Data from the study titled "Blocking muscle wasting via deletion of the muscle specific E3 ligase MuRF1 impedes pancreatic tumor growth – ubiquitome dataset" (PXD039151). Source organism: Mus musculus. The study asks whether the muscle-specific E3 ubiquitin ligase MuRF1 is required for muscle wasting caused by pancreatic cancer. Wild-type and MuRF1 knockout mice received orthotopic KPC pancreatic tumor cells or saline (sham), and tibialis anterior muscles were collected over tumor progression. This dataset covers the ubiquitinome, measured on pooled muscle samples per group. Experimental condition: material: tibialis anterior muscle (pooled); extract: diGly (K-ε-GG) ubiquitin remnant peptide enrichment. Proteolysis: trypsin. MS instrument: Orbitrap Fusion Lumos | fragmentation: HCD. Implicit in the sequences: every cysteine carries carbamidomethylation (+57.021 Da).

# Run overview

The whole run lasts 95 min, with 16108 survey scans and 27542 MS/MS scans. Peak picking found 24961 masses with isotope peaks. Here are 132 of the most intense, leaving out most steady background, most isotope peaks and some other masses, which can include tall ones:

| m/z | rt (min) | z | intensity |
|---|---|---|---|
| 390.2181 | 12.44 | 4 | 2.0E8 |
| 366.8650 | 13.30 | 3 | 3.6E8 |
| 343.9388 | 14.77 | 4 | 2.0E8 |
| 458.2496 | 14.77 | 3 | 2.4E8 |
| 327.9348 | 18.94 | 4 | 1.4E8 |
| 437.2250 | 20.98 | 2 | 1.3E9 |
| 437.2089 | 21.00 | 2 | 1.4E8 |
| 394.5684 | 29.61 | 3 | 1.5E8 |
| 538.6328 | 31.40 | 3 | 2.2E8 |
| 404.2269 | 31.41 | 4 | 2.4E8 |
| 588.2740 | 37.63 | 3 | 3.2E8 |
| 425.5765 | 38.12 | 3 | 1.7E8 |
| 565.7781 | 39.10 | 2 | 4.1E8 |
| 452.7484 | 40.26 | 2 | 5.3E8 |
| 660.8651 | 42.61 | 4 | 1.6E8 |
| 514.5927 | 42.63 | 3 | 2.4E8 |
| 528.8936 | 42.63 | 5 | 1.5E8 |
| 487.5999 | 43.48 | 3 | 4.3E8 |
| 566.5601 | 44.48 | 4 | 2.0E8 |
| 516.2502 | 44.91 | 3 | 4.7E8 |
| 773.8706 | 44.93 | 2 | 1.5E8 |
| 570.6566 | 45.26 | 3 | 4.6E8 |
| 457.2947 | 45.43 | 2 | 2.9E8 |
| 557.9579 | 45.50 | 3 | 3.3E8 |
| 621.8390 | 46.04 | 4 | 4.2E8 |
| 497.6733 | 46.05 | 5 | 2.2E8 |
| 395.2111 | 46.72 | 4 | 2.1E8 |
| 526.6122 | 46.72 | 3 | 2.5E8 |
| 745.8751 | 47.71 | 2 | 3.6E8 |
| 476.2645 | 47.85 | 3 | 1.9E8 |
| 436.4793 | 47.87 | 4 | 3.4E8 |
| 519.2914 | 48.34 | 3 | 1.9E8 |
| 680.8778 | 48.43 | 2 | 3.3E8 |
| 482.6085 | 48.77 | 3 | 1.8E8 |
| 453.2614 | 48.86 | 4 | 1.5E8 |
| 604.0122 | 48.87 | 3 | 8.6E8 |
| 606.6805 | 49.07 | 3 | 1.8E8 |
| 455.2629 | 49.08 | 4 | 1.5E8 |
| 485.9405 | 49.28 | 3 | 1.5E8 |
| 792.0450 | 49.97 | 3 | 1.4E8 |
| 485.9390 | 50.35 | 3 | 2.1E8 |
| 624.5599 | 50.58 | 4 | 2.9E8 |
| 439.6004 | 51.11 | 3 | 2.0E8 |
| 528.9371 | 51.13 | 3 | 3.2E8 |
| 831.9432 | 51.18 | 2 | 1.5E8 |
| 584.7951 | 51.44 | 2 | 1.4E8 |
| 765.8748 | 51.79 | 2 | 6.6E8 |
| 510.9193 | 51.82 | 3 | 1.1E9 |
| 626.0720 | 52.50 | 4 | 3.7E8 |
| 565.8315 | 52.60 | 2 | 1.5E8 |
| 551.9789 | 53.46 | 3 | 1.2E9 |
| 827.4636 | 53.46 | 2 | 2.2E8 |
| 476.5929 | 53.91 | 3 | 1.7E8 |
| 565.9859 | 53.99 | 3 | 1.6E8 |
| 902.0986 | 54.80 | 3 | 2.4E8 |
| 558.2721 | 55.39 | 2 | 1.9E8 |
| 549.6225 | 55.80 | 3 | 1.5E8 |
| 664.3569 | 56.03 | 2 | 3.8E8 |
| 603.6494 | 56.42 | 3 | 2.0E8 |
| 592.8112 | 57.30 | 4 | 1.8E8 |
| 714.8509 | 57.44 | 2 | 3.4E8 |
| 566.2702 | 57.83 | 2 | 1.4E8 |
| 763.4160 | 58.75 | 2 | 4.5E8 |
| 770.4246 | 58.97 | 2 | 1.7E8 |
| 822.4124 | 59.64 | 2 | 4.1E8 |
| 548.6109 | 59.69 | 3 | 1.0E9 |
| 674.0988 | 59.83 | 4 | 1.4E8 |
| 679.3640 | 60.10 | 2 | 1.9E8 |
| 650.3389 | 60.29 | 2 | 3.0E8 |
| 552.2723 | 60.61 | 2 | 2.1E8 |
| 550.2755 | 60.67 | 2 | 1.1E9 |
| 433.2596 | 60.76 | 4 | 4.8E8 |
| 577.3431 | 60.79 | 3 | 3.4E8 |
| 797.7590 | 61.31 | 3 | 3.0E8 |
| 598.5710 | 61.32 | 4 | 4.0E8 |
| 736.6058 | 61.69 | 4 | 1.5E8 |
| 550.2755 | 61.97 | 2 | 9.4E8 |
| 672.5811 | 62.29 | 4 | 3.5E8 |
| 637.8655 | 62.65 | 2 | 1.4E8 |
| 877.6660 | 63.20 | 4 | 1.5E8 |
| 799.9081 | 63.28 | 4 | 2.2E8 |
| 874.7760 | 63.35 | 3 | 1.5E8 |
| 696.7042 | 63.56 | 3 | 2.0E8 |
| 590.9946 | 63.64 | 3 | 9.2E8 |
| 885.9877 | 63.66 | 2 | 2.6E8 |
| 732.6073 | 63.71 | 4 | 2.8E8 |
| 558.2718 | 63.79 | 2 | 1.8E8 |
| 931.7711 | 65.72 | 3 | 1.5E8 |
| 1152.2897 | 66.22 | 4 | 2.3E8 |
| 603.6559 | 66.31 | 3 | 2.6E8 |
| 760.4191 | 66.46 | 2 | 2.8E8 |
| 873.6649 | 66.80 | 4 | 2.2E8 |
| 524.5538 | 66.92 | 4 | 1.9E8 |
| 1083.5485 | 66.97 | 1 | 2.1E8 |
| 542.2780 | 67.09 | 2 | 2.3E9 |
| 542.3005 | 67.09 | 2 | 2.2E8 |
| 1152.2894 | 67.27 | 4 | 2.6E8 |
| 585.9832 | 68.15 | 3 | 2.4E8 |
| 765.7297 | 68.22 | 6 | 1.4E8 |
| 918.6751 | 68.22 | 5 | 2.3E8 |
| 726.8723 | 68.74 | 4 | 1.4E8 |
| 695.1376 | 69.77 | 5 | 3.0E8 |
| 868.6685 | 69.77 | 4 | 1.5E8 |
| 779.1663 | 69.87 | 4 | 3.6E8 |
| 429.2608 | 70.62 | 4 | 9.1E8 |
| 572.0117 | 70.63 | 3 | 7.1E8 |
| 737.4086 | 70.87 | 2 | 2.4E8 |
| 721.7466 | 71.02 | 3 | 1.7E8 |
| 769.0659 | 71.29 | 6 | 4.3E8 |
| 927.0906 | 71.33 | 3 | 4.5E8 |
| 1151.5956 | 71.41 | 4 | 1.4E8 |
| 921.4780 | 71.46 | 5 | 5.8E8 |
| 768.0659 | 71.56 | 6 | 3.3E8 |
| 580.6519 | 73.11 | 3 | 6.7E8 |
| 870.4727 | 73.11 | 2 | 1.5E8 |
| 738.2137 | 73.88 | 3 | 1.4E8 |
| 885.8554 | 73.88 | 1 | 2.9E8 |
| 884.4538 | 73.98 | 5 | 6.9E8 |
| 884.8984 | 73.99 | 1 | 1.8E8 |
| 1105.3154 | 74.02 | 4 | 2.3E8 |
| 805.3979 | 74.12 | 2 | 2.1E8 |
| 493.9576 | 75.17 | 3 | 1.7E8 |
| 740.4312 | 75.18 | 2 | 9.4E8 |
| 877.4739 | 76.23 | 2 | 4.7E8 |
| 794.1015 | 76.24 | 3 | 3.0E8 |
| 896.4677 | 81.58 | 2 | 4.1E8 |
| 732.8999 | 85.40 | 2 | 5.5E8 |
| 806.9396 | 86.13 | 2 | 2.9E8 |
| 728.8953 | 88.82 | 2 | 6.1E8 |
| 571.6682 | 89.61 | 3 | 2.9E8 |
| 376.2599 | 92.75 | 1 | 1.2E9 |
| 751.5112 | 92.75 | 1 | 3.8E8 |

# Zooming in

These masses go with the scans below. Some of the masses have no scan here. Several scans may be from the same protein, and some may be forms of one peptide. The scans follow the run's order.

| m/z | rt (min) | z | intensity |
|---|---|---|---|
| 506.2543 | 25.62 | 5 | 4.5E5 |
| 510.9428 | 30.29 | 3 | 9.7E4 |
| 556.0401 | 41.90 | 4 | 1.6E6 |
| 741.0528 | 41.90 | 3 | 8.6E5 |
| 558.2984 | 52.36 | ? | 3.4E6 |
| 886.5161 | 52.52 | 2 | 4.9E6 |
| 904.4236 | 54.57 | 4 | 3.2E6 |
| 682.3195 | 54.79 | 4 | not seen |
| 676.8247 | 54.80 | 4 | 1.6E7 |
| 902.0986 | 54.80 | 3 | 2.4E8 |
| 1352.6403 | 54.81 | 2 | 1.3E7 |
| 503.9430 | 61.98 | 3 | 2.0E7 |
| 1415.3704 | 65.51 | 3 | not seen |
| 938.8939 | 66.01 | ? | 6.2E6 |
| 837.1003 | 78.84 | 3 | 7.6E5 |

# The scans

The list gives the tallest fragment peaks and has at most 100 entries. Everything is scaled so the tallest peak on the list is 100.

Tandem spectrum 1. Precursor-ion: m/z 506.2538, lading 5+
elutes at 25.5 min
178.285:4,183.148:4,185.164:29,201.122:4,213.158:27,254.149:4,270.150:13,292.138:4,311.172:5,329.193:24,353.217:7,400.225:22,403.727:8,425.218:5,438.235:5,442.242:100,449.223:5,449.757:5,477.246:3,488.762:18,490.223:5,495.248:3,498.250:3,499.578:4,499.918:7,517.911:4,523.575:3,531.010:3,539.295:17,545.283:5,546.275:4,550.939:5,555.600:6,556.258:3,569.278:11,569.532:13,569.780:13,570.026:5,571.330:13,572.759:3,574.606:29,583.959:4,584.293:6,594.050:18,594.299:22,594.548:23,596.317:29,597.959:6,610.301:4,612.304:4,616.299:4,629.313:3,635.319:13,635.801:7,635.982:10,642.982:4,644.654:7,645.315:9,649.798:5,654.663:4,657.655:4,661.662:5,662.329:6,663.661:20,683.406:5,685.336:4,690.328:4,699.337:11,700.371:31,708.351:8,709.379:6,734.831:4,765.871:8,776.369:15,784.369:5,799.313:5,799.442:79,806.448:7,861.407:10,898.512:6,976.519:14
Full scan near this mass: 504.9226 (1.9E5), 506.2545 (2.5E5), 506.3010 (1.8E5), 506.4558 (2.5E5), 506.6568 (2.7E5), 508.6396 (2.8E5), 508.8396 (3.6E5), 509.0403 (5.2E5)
Explained peaks:
  329.193 y3
  442.242 y4
  539.295 y5
  270.150 y5(2+)
  596.317 y6
  806.448 y8
  403.727 y8(2+)
  976.519 y10
  488.762 y10(2+)
  629.313 y13(2+)
  708.351 y15(2+)
  765.871 y16(2+)
  610.301 y19(3+)
  661.662 y21(3+)
  254.149 b3
  311.172 b4
  545.283 b6
  635.801 b14(2+)
  776.369 b17(2+)
  517.911 b17(3+)
  555.600 b18(3+)
  861.407 b19(2+)
  574.606 b19(3+)
  644.654 b21(3+)
  663.661 b22(3+)
  425.218 y4-NH3
  584.293 b7-H2O
  699.337 b16-NH3(2+)
  292.138 internal-GPH
  438.235 internal-P[+15.9949]GPIG
Best match: GPVGPHGPP[+15.9949]GKDGTSGHP[+15.9949]GPIGPP[+15.9949]GPR, moderate, 70% / something unlisted, very low, 30%
Protein: Collagen alpha-1(III) chain (Col3a1, P08121), if the peptide is right

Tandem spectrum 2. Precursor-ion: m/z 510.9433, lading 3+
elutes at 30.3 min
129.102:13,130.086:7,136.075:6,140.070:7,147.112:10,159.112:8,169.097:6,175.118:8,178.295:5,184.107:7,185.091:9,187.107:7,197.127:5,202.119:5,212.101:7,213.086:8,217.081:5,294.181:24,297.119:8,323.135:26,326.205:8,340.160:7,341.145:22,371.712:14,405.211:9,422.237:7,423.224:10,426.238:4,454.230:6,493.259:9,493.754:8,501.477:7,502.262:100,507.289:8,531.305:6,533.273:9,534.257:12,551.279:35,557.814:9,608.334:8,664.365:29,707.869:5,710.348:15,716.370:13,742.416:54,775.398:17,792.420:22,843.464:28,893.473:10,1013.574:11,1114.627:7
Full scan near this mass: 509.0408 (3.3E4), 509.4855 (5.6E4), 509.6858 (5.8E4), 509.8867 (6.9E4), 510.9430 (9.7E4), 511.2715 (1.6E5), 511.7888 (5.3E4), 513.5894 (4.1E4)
Explained peaks:
  175.118 y1
  742.416 y6
  371.712 y6(2+)
  843.464 y7
  422.237 y7(2+)
  1013.574 y9
  507.289 y9(2+)
  1114.627 y10
  557.814 y10(2+)
  608.334 y11(2+)
  716.370 y13(2+)
  187.107 b2
  707.869 y13-NH3(2+)
  169.097 b2-H2O
  159.112 a2
  341.145 internal-PDQ
Best match: VSETTGLTPDQVKR, very high, 99%
Protein: Sarcoplasmic/endoplasmic reticulum calcium ATPase 1 (Atp2a1, Q8R429)

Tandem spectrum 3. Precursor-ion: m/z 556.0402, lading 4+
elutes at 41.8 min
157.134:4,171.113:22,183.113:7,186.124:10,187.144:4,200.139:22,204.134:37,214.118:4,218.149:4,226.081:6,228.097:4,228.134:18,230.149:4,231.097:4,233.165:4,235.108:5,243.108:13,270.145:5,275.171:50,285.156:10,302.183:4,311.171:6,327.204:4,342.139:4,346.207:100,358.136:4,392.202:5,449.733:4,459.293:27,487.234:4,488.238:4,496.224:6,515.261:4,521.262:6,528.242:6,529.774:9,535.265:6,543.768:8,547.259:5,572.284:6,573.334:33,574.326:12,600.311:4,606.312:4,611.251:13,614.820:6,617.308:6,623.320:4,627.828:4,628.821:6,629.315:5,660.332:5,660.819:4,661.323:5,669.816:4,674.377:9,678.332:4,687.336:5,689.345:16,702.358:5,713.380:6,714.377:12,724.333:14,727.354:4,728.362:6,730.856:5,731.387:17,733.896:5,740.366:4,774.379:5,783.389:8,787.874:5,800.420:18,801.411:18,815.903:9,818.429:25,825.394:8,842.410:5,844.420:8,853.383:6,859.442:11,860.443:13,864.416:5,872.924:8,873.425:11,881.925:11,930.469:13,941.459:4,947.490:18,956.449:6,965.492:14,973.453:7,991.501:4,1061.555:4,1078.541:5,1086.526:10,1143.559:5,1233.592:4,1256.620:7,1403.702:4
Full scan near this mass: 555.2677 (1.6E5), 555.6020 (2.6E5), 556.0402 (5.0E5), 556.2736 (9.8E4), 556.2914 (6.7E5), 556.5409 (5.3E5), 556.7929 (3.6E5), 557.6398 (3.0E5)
Explained peaks:
  204.134 y2
  275.171 y3
  346.207 y4
  459.293 y5
  230.149 y5(2+)
  573.334 y6
  674.377 y7
  818.429 y9
  965.492 y10
  171.113 b2
  285.156 b3
  528.242 b5
  449.733 b7(2+)
  1143.559 b9
  572.284 b9(2+)
  1256.620 b10
  628.821 b10(2+)
  1403.702 b11
  702.358 b11(2+)
  774.379 b13(2+)
  881.925 b15(2+)
  186.124 y2-H2O
  714.377 y8-NH3
  800.420 y9-H2O
  801.411 y9-NH3
  947.490 y10-H2O
  1061.555 y11-NH3
  815.903 b14-H2O(2+)
  872.924 b15-H2O(2+)
  873.425 b15-NH3(2+)
  200.139 internal-NI-CO
  214.118 internal-VN
  228.134 internal-NI
  235.108 internal-FS
  243.108 internal-NQ
  358.136 internal-NQD
  392.202 internal-MLF
  600.311 internal-DK[+114.0429]KN
Best match: AVNQDK[+114.0429]KNMLFSGTNIAAGK, low, 55% / AVNQDKK[+114.0429]NMLFSGTNIAAGK, low, 40%
The fragments leave the site open.
Protein: Sarcoplasmic/endoplasmic reticulum calcium ATPase 1 (Atp2a1, Q8R429) (or a close relative)

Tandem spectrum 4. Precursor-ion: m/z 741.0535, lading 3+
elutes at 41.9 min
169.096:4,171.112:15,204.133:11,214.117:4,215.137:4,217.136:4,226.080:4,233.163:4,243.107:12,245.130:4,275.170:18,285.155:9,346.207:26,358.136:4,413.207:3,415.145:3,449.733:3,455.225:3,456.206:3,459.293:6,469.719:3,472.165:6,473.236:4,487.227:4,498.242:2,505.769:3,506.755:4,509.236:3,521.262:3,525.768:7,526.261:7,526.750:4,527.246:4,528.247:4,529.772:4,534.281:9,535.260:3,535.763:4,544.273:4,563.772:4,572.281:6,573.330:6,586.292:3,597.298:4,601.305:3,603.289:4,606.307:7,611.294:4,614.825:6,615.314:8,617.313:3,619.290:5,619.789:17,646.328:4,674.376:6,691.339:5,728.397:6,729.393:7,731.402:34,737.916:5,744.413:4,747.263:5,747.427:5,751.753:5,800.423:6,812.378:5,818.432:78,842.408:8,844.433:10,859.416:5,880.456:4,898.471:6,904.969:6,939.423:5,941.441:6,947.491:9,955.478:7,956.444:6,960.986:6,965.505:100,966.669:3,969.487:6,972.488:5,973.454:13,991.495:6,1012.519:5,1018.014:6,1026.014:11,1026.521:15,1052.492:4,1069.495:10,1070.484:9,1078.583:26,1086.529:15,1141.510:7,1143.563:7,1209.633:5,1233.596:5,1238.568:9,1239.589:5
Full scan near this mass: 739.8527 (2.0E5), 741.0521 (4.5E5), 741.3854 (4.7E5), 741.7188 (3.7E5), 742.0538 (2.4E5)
Explained peaks:
  204.133 y2
  275.170 y3
  346.207 y4
  459.293 y5
  573.330 y6
  674.376 y7
  731.402 y8
  818.432 y9
  965.505 y10
  1078.583 y11
  1209.633 y12
  904.969 y16(2+)
  646.328 y17(3+)
  1026.014 y18(2+)
  171.112 b2
  285.155 b3
  413.207 b4
  528.247 b5
  898.471 b7
  449.733 b7(2+)
  1012.519 b8
  506.755 b8(2+)
  1143.563 b9
  572.281 b9(2+)
  800.423 y9-H2O
  947.491 y10-H2O
  880.456 b7-H2O
  498.242 b8-NH3(2+)
  563.772 b9-NH3(2+)
  1239.589 b10-NH3
  214.117 internal-VN
  217.136 internal-ML-CO
  243.107 internal-NQ
  245.130 internal-ML
  358.136 internal-NQD
  601.305 internal-K[+114.0429]NML
  1026.521 y18(2+)+i
Best match: AVNQDKK[+114.0429]NMLFSGTNIAAGK, high, 90% / AVNQDK[+114.0429]KNMLFSGTNIAAGK, very low, 10%
The fragments leave the site open.
Protein: Sarcoplasmic/endoplasmic reticulum calcium ATPase 1 (Atp2a1, Q8R429) (or a close relative)

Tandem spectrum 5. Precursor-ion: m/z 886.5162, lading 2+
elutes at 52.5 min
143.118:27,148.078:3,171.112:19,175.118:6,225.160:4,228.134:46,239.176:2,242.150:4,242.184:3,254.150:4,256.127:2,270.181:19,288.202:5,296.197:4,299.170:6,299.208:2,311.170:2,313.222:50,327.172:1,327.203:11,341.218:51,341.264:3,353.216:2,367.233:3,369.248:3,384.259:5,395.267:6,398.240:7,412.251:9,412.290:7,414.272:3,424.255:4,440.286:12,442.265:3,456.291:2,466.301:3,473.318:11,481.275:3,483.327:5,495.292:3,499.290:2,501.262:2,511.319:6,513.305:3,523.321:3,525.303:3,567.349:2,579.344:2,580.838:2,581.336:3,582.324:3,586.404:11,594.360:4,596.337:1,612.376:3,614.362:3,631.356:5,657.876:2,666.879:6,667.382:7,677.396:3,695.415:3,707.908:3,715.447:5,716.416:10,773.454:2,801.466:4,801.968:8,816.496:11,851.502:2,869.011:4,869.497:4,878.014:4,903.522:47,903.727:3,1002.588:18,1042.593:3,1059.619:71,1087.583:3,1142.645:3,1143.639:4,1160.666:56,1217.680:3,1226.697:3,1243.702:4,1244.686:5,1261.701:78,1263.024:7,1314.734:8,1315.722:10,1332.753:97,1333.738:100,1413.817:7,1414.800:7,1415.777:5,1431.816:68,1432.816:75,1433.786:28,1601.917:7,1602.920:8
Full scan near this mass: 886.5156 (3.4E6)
Explained peaks:
  175.118 y1
  288.202 y2
  473.318 y4
  586.404 y5
  715.447 y6
  816.496 y7
  903.522 y8
  1002.588 y9
  1059.619 y10
  1160.666 y11
  580.838 y11(2+)
  1261.701 y12
  631.356 y12(2+)
  1332.753 y13
  666.879 y13(2+)
  1431.816 y14
  716.416 y14(2+)
  1601.917 y16
  801.466 y16(2+)
  171.112 b2
  228.134 b3
  341.218 b4
  440.286 b5
  511.319 b6
  612.376 b7
  869.497 b10
  456.291 y4-NH3
  1042.593 y10-NH3
  1142.645 y11-H2O
  1143.639 y11-NH3
  1243.702 y12-H2O
  1244.686 y12-NH3
  1314.734 y13-H2O
  1315.722 y13-NH3
  657.876 y13-H2O(2+)
  1413.817 y14-H2O
  1414.800 y14-NH3
  707.908 y14-NH3(2+)
  594.360 b7-H2O
  695.415 b8-H2O
  851.502 b10-H2O
  143.118 a2
  313.222 a4
  412.290 a5
  483.327 a6
  878.014 parent-NH3(2+)
  242.184 internal-KI
  270.181 internal-VGI
  299.208 internal-IGK
  369.248 internal-VGIV
  581.336 y11(2+)+i
  667.382 y13(2+)+i
  1432.816 y14+i
  1602.920 y16+i
Best match: AVGIVATTGVSTEIGKIR, very high, 99%
Protein: Sarcoplasmic/endoplasmic reticulum calcium ATPase 1 (Atp2a1, Q8R429)

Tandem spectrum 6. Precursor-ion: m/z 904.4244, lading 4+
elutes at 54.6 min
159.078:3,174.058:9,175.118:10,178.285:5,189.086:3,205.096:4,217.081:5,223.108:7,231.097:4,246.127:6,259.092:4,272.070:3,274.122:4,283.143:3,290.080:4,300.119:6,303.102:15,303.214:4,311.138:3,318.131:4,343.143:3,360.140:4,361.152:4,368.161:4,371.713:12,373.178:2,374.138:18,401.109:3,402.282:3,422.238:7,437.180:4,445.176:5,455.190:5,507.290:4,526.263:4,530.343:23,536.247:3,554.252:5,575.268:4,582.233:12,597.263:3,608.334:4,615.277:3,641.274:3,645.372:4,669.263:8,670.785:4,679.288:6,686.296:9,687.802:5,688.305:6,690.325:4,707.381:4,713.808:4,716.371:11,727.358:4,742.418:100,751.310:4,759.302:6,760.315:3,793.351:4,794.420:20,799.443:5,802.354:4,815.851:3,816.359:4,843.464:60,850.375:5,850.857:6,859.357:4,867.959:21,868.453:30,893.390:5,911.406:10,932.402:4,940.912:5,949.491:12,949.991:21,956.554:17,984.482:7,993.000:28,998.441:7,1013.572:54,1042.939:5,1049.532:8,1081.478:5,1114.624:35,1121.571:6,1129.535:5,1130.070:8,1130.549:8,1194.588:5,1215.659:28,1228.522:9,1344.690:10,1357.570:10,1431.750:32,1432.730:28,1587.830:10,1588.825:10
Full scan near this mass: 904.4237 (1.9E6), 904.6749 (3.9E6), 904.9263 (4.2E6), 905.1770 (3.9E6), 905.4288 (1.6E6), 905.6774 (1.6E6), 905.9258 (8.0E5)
Against scan 2, the neutral mass is about 2083.86 Da heavier. Shared peaks include scan 2's y6(2+), y7, y7(2+), y9, y9(2+), y10, y11(2+) and y13(2+).
Explained peaks:
  175.118 y1
  303.214 y2
  402.282 y3
  530.343 y4
  645.372 y5
  742.418 y6
  371.713 y6(2+)
  843.464 y7
  422.238 y7(2+)
  956.554 y8
  1013.572 y9
  507.290 y9(2+)
  1114.624 y10
  1215.659 y11
  608.334 y11(2+)
  1344.690 y12
  1431.750 y13
  716.371 y13(2+)
  1587.830 y15
  794.420 y15(2+)
  867.959 y16(2+)
  949.491 y17(2+)
  993.000 y18(2+)
  1049.532 y19(2+)
  174.058 b1
  303.102 b2
  374.138 b3
  445.176 b4
  582.233 b5
  669.263 b6
  911.406 b7
  998.441 b8
  1228.522 b10
  1357.570 b11
  679.288 b11(2+)
  759.302 b12(2+)
  815.851 b13(2+)
  859.357 b14(2+)
  1042.939 b17(2+)
  707.381 y13-H2O(2+)
  984.482 y18-NH3(2+)
  893.390 b7-H2O
  1081.478 b9-H2O
  670.785 b11-NH3(2+)
  850.857 b14-NH3(2+)
  641.274 a6
  159.078 internal-TG
  189.086 internal-ST
  205.096 internal-FG
  217.081 internal-SE
  231.097 internal-TE
  246.127 internal-CL-CO
  259.092 internal-EE
  272.070 internal-EC-H2O
  274.122 internal-CL
  283.143 internal-YF-CO
  290.080 internal-EC
  300.119 internal-STE-H2O
  311.138 internal-YF
  318.131 internal-STE
  343.143 internal-CLS-H2O
  360.140 internal-TEE
  361.152 internal-CLS
  368.161 internal-YFG
  455.190 internal-SYFG
  816.359 b13(2+)+i
  949.991 y17(2+)+i
  1588.825 y15+i
Best match: [+42.0106]-MEAAHSK[+114.0429]STEECLSYFGVSETTGLTPDQVKR, very high, 99%
Protein: Sarcoplasmic/endoplasmic reticulum calcium ATPase 1 (Atp2a1, Q8R429)

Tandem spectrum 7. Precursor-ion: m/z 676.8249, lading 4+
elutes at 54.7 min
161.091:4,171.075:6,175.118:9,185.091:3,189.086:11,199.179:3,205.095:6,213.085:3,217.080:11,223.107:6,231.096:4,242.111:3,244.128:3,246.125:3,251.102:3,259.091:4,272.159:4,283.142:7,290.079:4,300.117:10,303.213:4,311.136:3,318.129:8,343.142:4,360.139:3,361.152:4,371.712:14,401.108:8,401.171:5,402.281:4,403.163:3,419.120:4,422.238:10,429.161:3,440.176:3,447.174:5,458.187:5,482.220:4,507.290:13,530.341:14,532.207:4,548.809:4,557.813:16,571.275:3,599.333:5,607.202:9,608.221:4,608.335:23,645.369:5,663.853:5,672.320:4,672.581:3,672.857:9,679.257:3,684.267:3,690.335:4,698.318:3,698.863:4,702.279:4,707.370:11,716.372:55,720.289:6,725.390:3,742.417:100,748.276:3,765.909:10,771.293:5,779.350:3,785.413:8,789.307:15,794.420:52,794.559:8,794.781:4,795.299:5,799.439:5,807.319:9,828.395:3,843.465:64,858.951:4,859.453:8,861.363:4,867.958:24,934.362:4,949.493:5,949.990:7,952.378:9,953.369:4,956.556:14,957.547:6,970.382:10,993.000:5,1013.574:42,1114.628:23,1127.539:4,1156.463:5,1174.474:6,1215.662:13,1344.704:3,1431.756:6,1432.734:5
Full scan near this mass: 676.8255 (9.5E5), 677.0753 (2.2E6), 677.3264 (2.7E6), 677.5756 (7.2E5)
Compared with scan 2, this peptide measures about 1173.46 Da heavier. Shared peaks include that scan's y7, y7(2+), y9, y9(2+), y10, y10(2+), y11(2+) and y13(2+).
Explained peaks:
  175.118 y1
  303.213 y2
  402.281 y3
  530.341 y4
  645.369 y5
  742.417 y6
  371.712 y6(2+)
  843.465 y7
  422.238 y7(2+)
  956.556 y8
  1013.574 y9
  507.290 y9(2+)
  1114.628 y10
  557.813 y10(2+)
  1215.662 y11
  608.335 y11(2+)
  1344.704 y12
  672.857 y12(2+)
  1431.756 y13
  716.372 y13(2+)
  765.909 y14(2+)
  794.420 y15(2+)
  867.958 y16(2+)
  949.493 y17(2+)
  993.000 y18(2+)
  189.086 b2
  318.129 b3
  447.174 b4
  607.202 b5
  720.289 b6
  807.319 b7
  970.382 b8
  1174.474 b10
  725.390 y6-NH3
  548.809 y10-H2O(2+)
  599.333 y11-H2O(2+)
  663.853 y12-H2O(2+)
  707.370 y13-H2O(2+)
  785.413 y15-H2O(2+)
  858.951 y16-H2O(2+)
  859.453 y16-NH3(2+)
  171.075 b2-H2O
  300.117 b3-H2O
  429.161 b4-H2O
  702.279 b6-H2O
  789.307 b7-H2O
  952.378 b8-H2O
  1156.463 b10-H2O
  161.091 a2
  672.320 parent-H2O(4+)
  185.091 internal-PD-CO
  205.095 internal-FG
  213.085 internal-PD
  217.080 internal-SE
  223.107 internal-SY-CO
  231.096 internal-TE
  244.128 internal-GVS
  251.102 internal-SY
  259.091 internal-EE
  272.159 internal-TGL
  283.142 internal-YF-CO
  290.079 internal-EC
  311.136 internal-YF
  343.142 internal-CLS-H2O
  360.139 internal-TEE
  361.152 internal-CLS
  403.163 internal-ECL
  419.120 internal-EEC
  532.207 internal-EECL
  949.990 y17(2+)+i
Best match: STEECLSYFGVSETTGLTPDQVKR, very high, 99%
Protein: Sarcoplasmic/endoplasmic reticulum calcium ATPase 1 (Atp2a1, Q8R429)

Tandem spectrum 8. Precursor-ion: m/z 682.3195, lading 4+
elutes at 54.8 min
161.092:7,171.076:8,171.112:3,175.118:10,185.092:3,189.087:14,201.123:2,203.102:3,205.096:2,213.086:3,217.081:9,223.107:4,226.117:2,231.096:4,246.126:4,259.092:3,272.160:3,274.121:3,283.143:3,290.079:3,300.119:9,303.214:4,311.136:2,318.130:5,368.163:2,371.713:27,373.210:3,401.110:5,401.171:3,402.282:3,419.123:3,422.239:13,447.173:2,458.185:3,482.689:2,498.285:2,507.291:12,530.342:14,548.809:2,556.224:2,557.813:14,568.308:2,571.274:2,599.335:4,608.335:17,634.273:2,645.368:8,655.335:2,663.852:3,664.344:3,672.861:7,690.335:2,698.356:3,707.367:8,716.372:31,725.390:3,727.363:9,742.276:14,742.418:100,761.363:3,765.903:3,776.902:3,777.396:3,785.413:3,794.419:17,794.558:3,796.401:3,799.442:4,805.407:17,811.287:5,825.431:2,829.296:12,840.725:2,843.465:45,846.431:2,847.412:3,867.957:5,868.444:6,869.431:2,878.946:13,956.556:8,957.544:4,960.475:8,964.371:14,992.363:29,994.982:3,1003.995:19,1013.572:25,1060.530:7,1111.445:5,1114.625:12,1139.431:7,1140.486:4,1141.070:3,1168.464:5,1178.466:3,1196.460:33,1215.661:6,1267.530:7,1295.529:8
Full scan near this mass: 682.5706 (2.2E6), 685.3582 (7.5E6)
Explained peaks: none made
Best match: no peptide assigned

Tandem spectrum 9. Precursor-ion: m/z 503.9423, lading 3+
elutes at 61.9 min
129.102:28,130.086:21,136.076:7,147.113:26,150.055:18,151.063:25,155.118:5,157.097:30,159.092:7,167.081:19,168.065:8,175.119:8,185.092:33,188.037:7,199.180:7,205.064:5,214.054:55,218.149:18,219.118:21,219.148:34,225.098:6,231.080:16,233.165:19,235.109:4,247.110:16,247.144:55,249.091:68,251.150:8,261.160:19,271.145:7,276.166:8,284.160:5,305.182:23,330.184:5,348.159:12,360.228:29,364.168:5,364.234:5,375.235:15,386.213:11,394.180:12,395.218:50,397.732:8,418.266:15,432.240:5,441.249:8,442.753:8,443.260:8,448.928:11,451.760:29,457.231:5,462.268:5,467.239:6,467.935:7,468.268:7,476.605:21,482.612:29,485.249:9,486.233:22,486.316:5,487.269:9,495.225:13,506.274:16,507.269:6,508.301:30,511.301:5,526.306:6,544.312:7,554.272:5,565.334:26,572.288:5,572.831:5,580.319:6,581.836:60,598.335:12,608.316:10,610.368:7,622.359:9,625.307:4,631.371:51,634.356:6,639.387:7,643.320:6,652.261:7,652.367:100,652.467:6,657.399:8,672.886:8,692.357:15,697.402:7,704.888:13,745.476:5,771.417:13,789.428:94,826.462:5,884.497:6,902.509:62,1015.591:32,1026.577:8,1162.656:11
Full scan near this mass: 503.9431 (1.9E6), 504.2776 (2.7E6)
Explained peaks:
  147.113 y1
  218.149 y2
  305.182 y3
  418.266 y4
  565.334 y5
  652.367 y6
  789.428 y7
  395.218 y7(2+)
  902.509 y8
  451.760 y8(2+)
  1015.591 y9
  508.301 y9(2+)
  1162.656 y10
  581.836 y10(2+)
  631.371 y11(2+)
  704.888 y12(2+)
  249.091 b2
  348.159 b3
  495.225 b4
  608.316 b5
  129.102 y1-H2O
  130.086 y1-NH3
  634.356 y6-H2O
  771.417 y7-H2O
  386.213 y7-H2O(2+)
  884.497 y8-H2O
  442.753 y8-H2O(2+)
  572.831 y10-H2O(2+)
  622.359 y11-H2O(2+)
  672.886 y12-CH4SO(2+)
  185.092 b2-CH4SO
  231.080 b2-H2O
  284.160 b3-CH4SO
  544.312 b5-CH4SO
  657.399 b6-CH4SO
  580.319 a5
  482.612 parent-CH4SO(3+)
  219.118 internal-M[+15.9949]V-CO
  219.148 internal-VF-CO
  225.098 internal-HS
  233.165 internal-FI-CO
  235.109 internal-SF
  247.110 internal-M[+15.9949]V
  247.144 internal-VF
  251.150 internal-IH
  261.160 internal-FI
  360.228 internal-VFI
  364.234 internal-IIH
  394.180 internal-M[+15.9949]VF
  485.249 internal-IHSF
  511.301 internal-FIIH
Best match: TM[+15.9949]VFIIHSFLSAK, very high, 99%
Protein: Alpha-1-syntrophin (Snta1, Q61234)

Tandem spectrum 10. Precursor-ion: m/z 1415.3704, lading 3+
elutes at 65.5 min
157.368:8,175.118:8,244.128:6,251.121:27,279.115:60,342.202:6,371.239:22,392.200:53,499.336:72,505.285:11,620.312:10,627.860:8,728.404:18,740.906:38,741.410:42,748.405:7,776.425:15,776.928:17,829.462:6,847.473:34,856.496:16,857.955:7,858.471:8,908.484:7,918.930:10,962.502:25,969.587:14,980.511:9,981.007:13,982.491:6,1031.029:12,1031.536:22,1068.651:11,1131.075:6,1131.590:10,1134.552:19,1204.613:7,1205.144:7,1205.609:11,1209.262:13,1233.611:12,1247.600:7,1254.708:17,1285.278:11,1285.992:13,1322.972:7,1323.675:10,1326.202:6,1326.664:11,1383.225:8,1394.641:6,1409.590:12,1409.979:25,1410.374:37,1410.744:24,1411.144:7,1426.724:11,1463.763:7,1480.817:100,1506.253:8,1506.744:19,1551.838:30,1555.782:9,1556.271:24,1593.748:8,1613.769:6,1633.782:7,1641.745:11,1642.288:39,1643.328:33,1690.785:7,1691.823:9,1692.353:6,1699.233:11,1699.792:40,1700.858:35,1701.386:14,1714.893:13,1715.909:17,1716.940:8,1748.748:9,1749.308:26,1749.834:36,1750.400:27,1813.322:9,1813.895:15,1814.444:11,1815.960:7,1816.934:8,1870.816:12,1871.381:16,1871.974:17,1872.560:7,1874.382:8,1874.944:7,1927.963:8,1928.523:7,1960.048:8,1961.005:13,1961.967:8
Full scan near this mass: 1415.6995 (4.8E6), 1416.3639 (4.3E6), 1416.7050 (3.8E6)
Explained peaks:
  175.118 y1
  371.239 y3
  499.336 y4
  728.404 y6
  856.496 y7
  969.587 y8
  1068.651 y9
  1254.708 y11
  627.860 y11(2+)
  1480.817 y13
  740.906 y13(2+)
  1551.838 y14
  776.425 y14(2+)
  1714.893 y15
  857.955 y15(2+)
  1815.960 y16
  908.484 y16(2+)
  1960.048 y18
  980.511 y18(2+)
  1031.029 y19(2+)
  1131.075 y21(2+)
  1204.613 y22(2+)
  1506.253 y27(2+)
  1555.782 y28(2+)
  279.115 b2
  392.200 b3
  505.285 b4
  620.312 b5
  748.405 b6
  847.473 b7
  962.502 b8
  1134.552 b10
  1233.611 b11
  1593.748 b14
  918.930 b16(2+)
  1463.763 y13-NH3
  829.462 b7-H2O
  1690.785 b15-NH3
  1749.834 b32-H2O(2+)
  251.121 a2
  244.128 internal-DK
  342.202 internal-IID
  741.410 y13(2+)+i
  776.928 y14(2+)+i
  981.007 y18(2+)+i
  1031.536 y19(2+)+i
  1506.744 y27(2+)+i
  1556.271 y28(2+)+i
  1715.909 y15+i
Best match: MFIIDKVDGDVCSLNEFSITGSTYAPEGEVLKNDKPVR, very high, 99%
Protein: Sarcoplasmic/endoplasmic reticulum calcium ATPase 1 (Atp2a1, Q8R429)

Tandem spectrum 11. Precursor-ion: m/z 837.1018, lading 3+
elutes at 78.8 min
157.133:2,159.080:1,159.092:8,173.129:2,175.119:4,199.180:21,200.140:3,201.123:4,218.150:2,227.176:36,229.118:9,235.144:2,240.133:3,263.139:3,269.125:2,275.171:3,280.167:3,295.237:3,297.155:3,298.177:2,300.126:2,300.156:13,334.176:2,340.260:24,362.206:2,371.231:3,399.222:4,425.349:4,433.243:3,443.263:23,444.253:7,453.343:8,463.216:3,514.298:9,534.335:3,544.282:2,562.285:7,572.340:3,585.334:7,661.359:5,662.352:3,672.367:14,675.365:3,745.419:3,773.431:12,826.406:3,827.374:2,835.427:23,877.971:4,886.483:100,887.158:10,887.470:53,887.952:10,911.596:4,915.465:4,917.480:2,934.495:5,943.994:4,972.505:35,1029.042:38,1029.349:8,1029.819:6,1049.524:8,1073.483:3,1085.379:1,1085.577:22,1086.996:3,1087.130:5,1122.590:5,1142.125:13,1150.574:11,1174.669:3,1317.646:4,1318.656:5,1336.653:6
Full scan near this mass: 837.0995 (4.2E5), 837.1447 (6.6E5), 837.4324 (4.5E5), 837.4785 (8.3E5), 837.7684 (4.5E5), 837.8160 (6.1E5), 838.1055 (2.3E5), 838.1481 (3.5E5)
Explained peaks:
  218.150 y2
  275.171 y3
  443.263 y5
  514.298 y6
  585.334 y7
  672.367 y8
  835.427 y9
  934.495 y10
  1049.524 y11
  1150.574 y12
  1336.653 y13
  229.118 b2
  300.156 b3
  399.222 b4
  562.285 b5
  661.359 b6
  200.140 y2-H2O
  917.480 y10-NH3
  1318.656 y13-H2O
  544.282 b5-H2O
  201.123 a2
  371.231 a4
  240.133 internal-AAP
  297.155 internal-APAG
  334.176 internal-AVY
  362.206 internal-VYV
  433.243 internal-AVYV
  463.216 internal-EAVY
  159.092 Imm-W
Best match: VEAVYVLGTQLWTDVYSAAPAGAK, very high, 99%
Protein: Protein-arginine deiminase type-2 (Padi2, Q08642)
Likely interfering peptide: LLLLIGDPEGPRLPYQAEFLVR (3+, m/z 837.14): y1 175.119, b2 227.176, b3 340.260, b4 453.343, y4 534.335, y9 1122.590

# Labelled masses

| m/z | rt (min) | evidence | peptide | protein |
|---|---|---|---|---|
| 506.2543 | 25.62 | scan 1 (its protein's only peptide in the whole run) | GPVGPHGPP[+15.9949]GKDGTSGHP[+15.9949]GPIGPP[+15.9949]GPR (uncertain) | Col3a1, if the peptide is right (rests on one peptide) |
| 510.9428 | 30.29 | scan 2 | VSETTGLTPDQVKR | Atp2a1 |
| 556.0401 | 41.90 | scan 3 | AVNQDK[+114.0429]KNMLFSGTNIAAGK (site uncertain) | Atp2a1 (or a close relative) |
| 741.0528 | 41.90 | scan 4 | AVNQDKK[+114.0429]NMLFSGTNIAAGK (site uncertain) | Atp2a1 (or a close relative) |
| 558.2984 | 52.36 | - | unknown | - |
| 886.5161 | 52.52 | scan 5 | AVGIVATTGVSTEIGKIR | Atp2a1 |
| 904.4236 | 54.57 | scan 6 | [+42.0106]-MEAAHSK[+114.0429]STEECLSYFGVSETTGLTPDQVKR | Atp2a1 |
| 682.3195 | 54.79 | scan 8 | unknown | - |
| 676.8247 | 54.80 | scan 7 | STEECLSYFGVSETTGLTPDQVKR | Atp2a1 |
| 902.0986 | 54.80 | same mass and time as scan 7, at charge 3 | STEECLSYFGVSETTGLTPDQVKR | Atp2a1 |
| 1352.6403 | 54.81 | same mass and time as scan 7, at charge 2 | STEECLSYFGVSETTGLTPDQVKR | Atp2a1 |
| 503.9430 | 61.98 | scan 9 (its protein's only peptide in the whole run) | TM[+15.9949]VFIIHSFLSAK | Snta1 (rests on one peptide) |
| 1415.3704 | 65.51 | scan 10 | MFIIDKVDGDVCSLNEFSITGSTYAPEGEVLKNDKPVR | Atp2a1 |
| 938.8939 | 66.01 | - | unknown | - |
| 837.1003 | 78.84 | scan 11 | VEAVYVLGTQLWTDVYSAAPAGAK | Padi2 |

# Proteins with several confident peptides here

- Scans 2, 3, 4, 5, 6, 7 and 10: 6 peptides of Sarcoplasmic/endoplasmic reticulum calcium ATPase 1 (Atp2a1, Q8R429). These scans cover residues 1-31, 199-236 and 366-403 of its 994 residues. 1 of the peptides could also come from a close relative.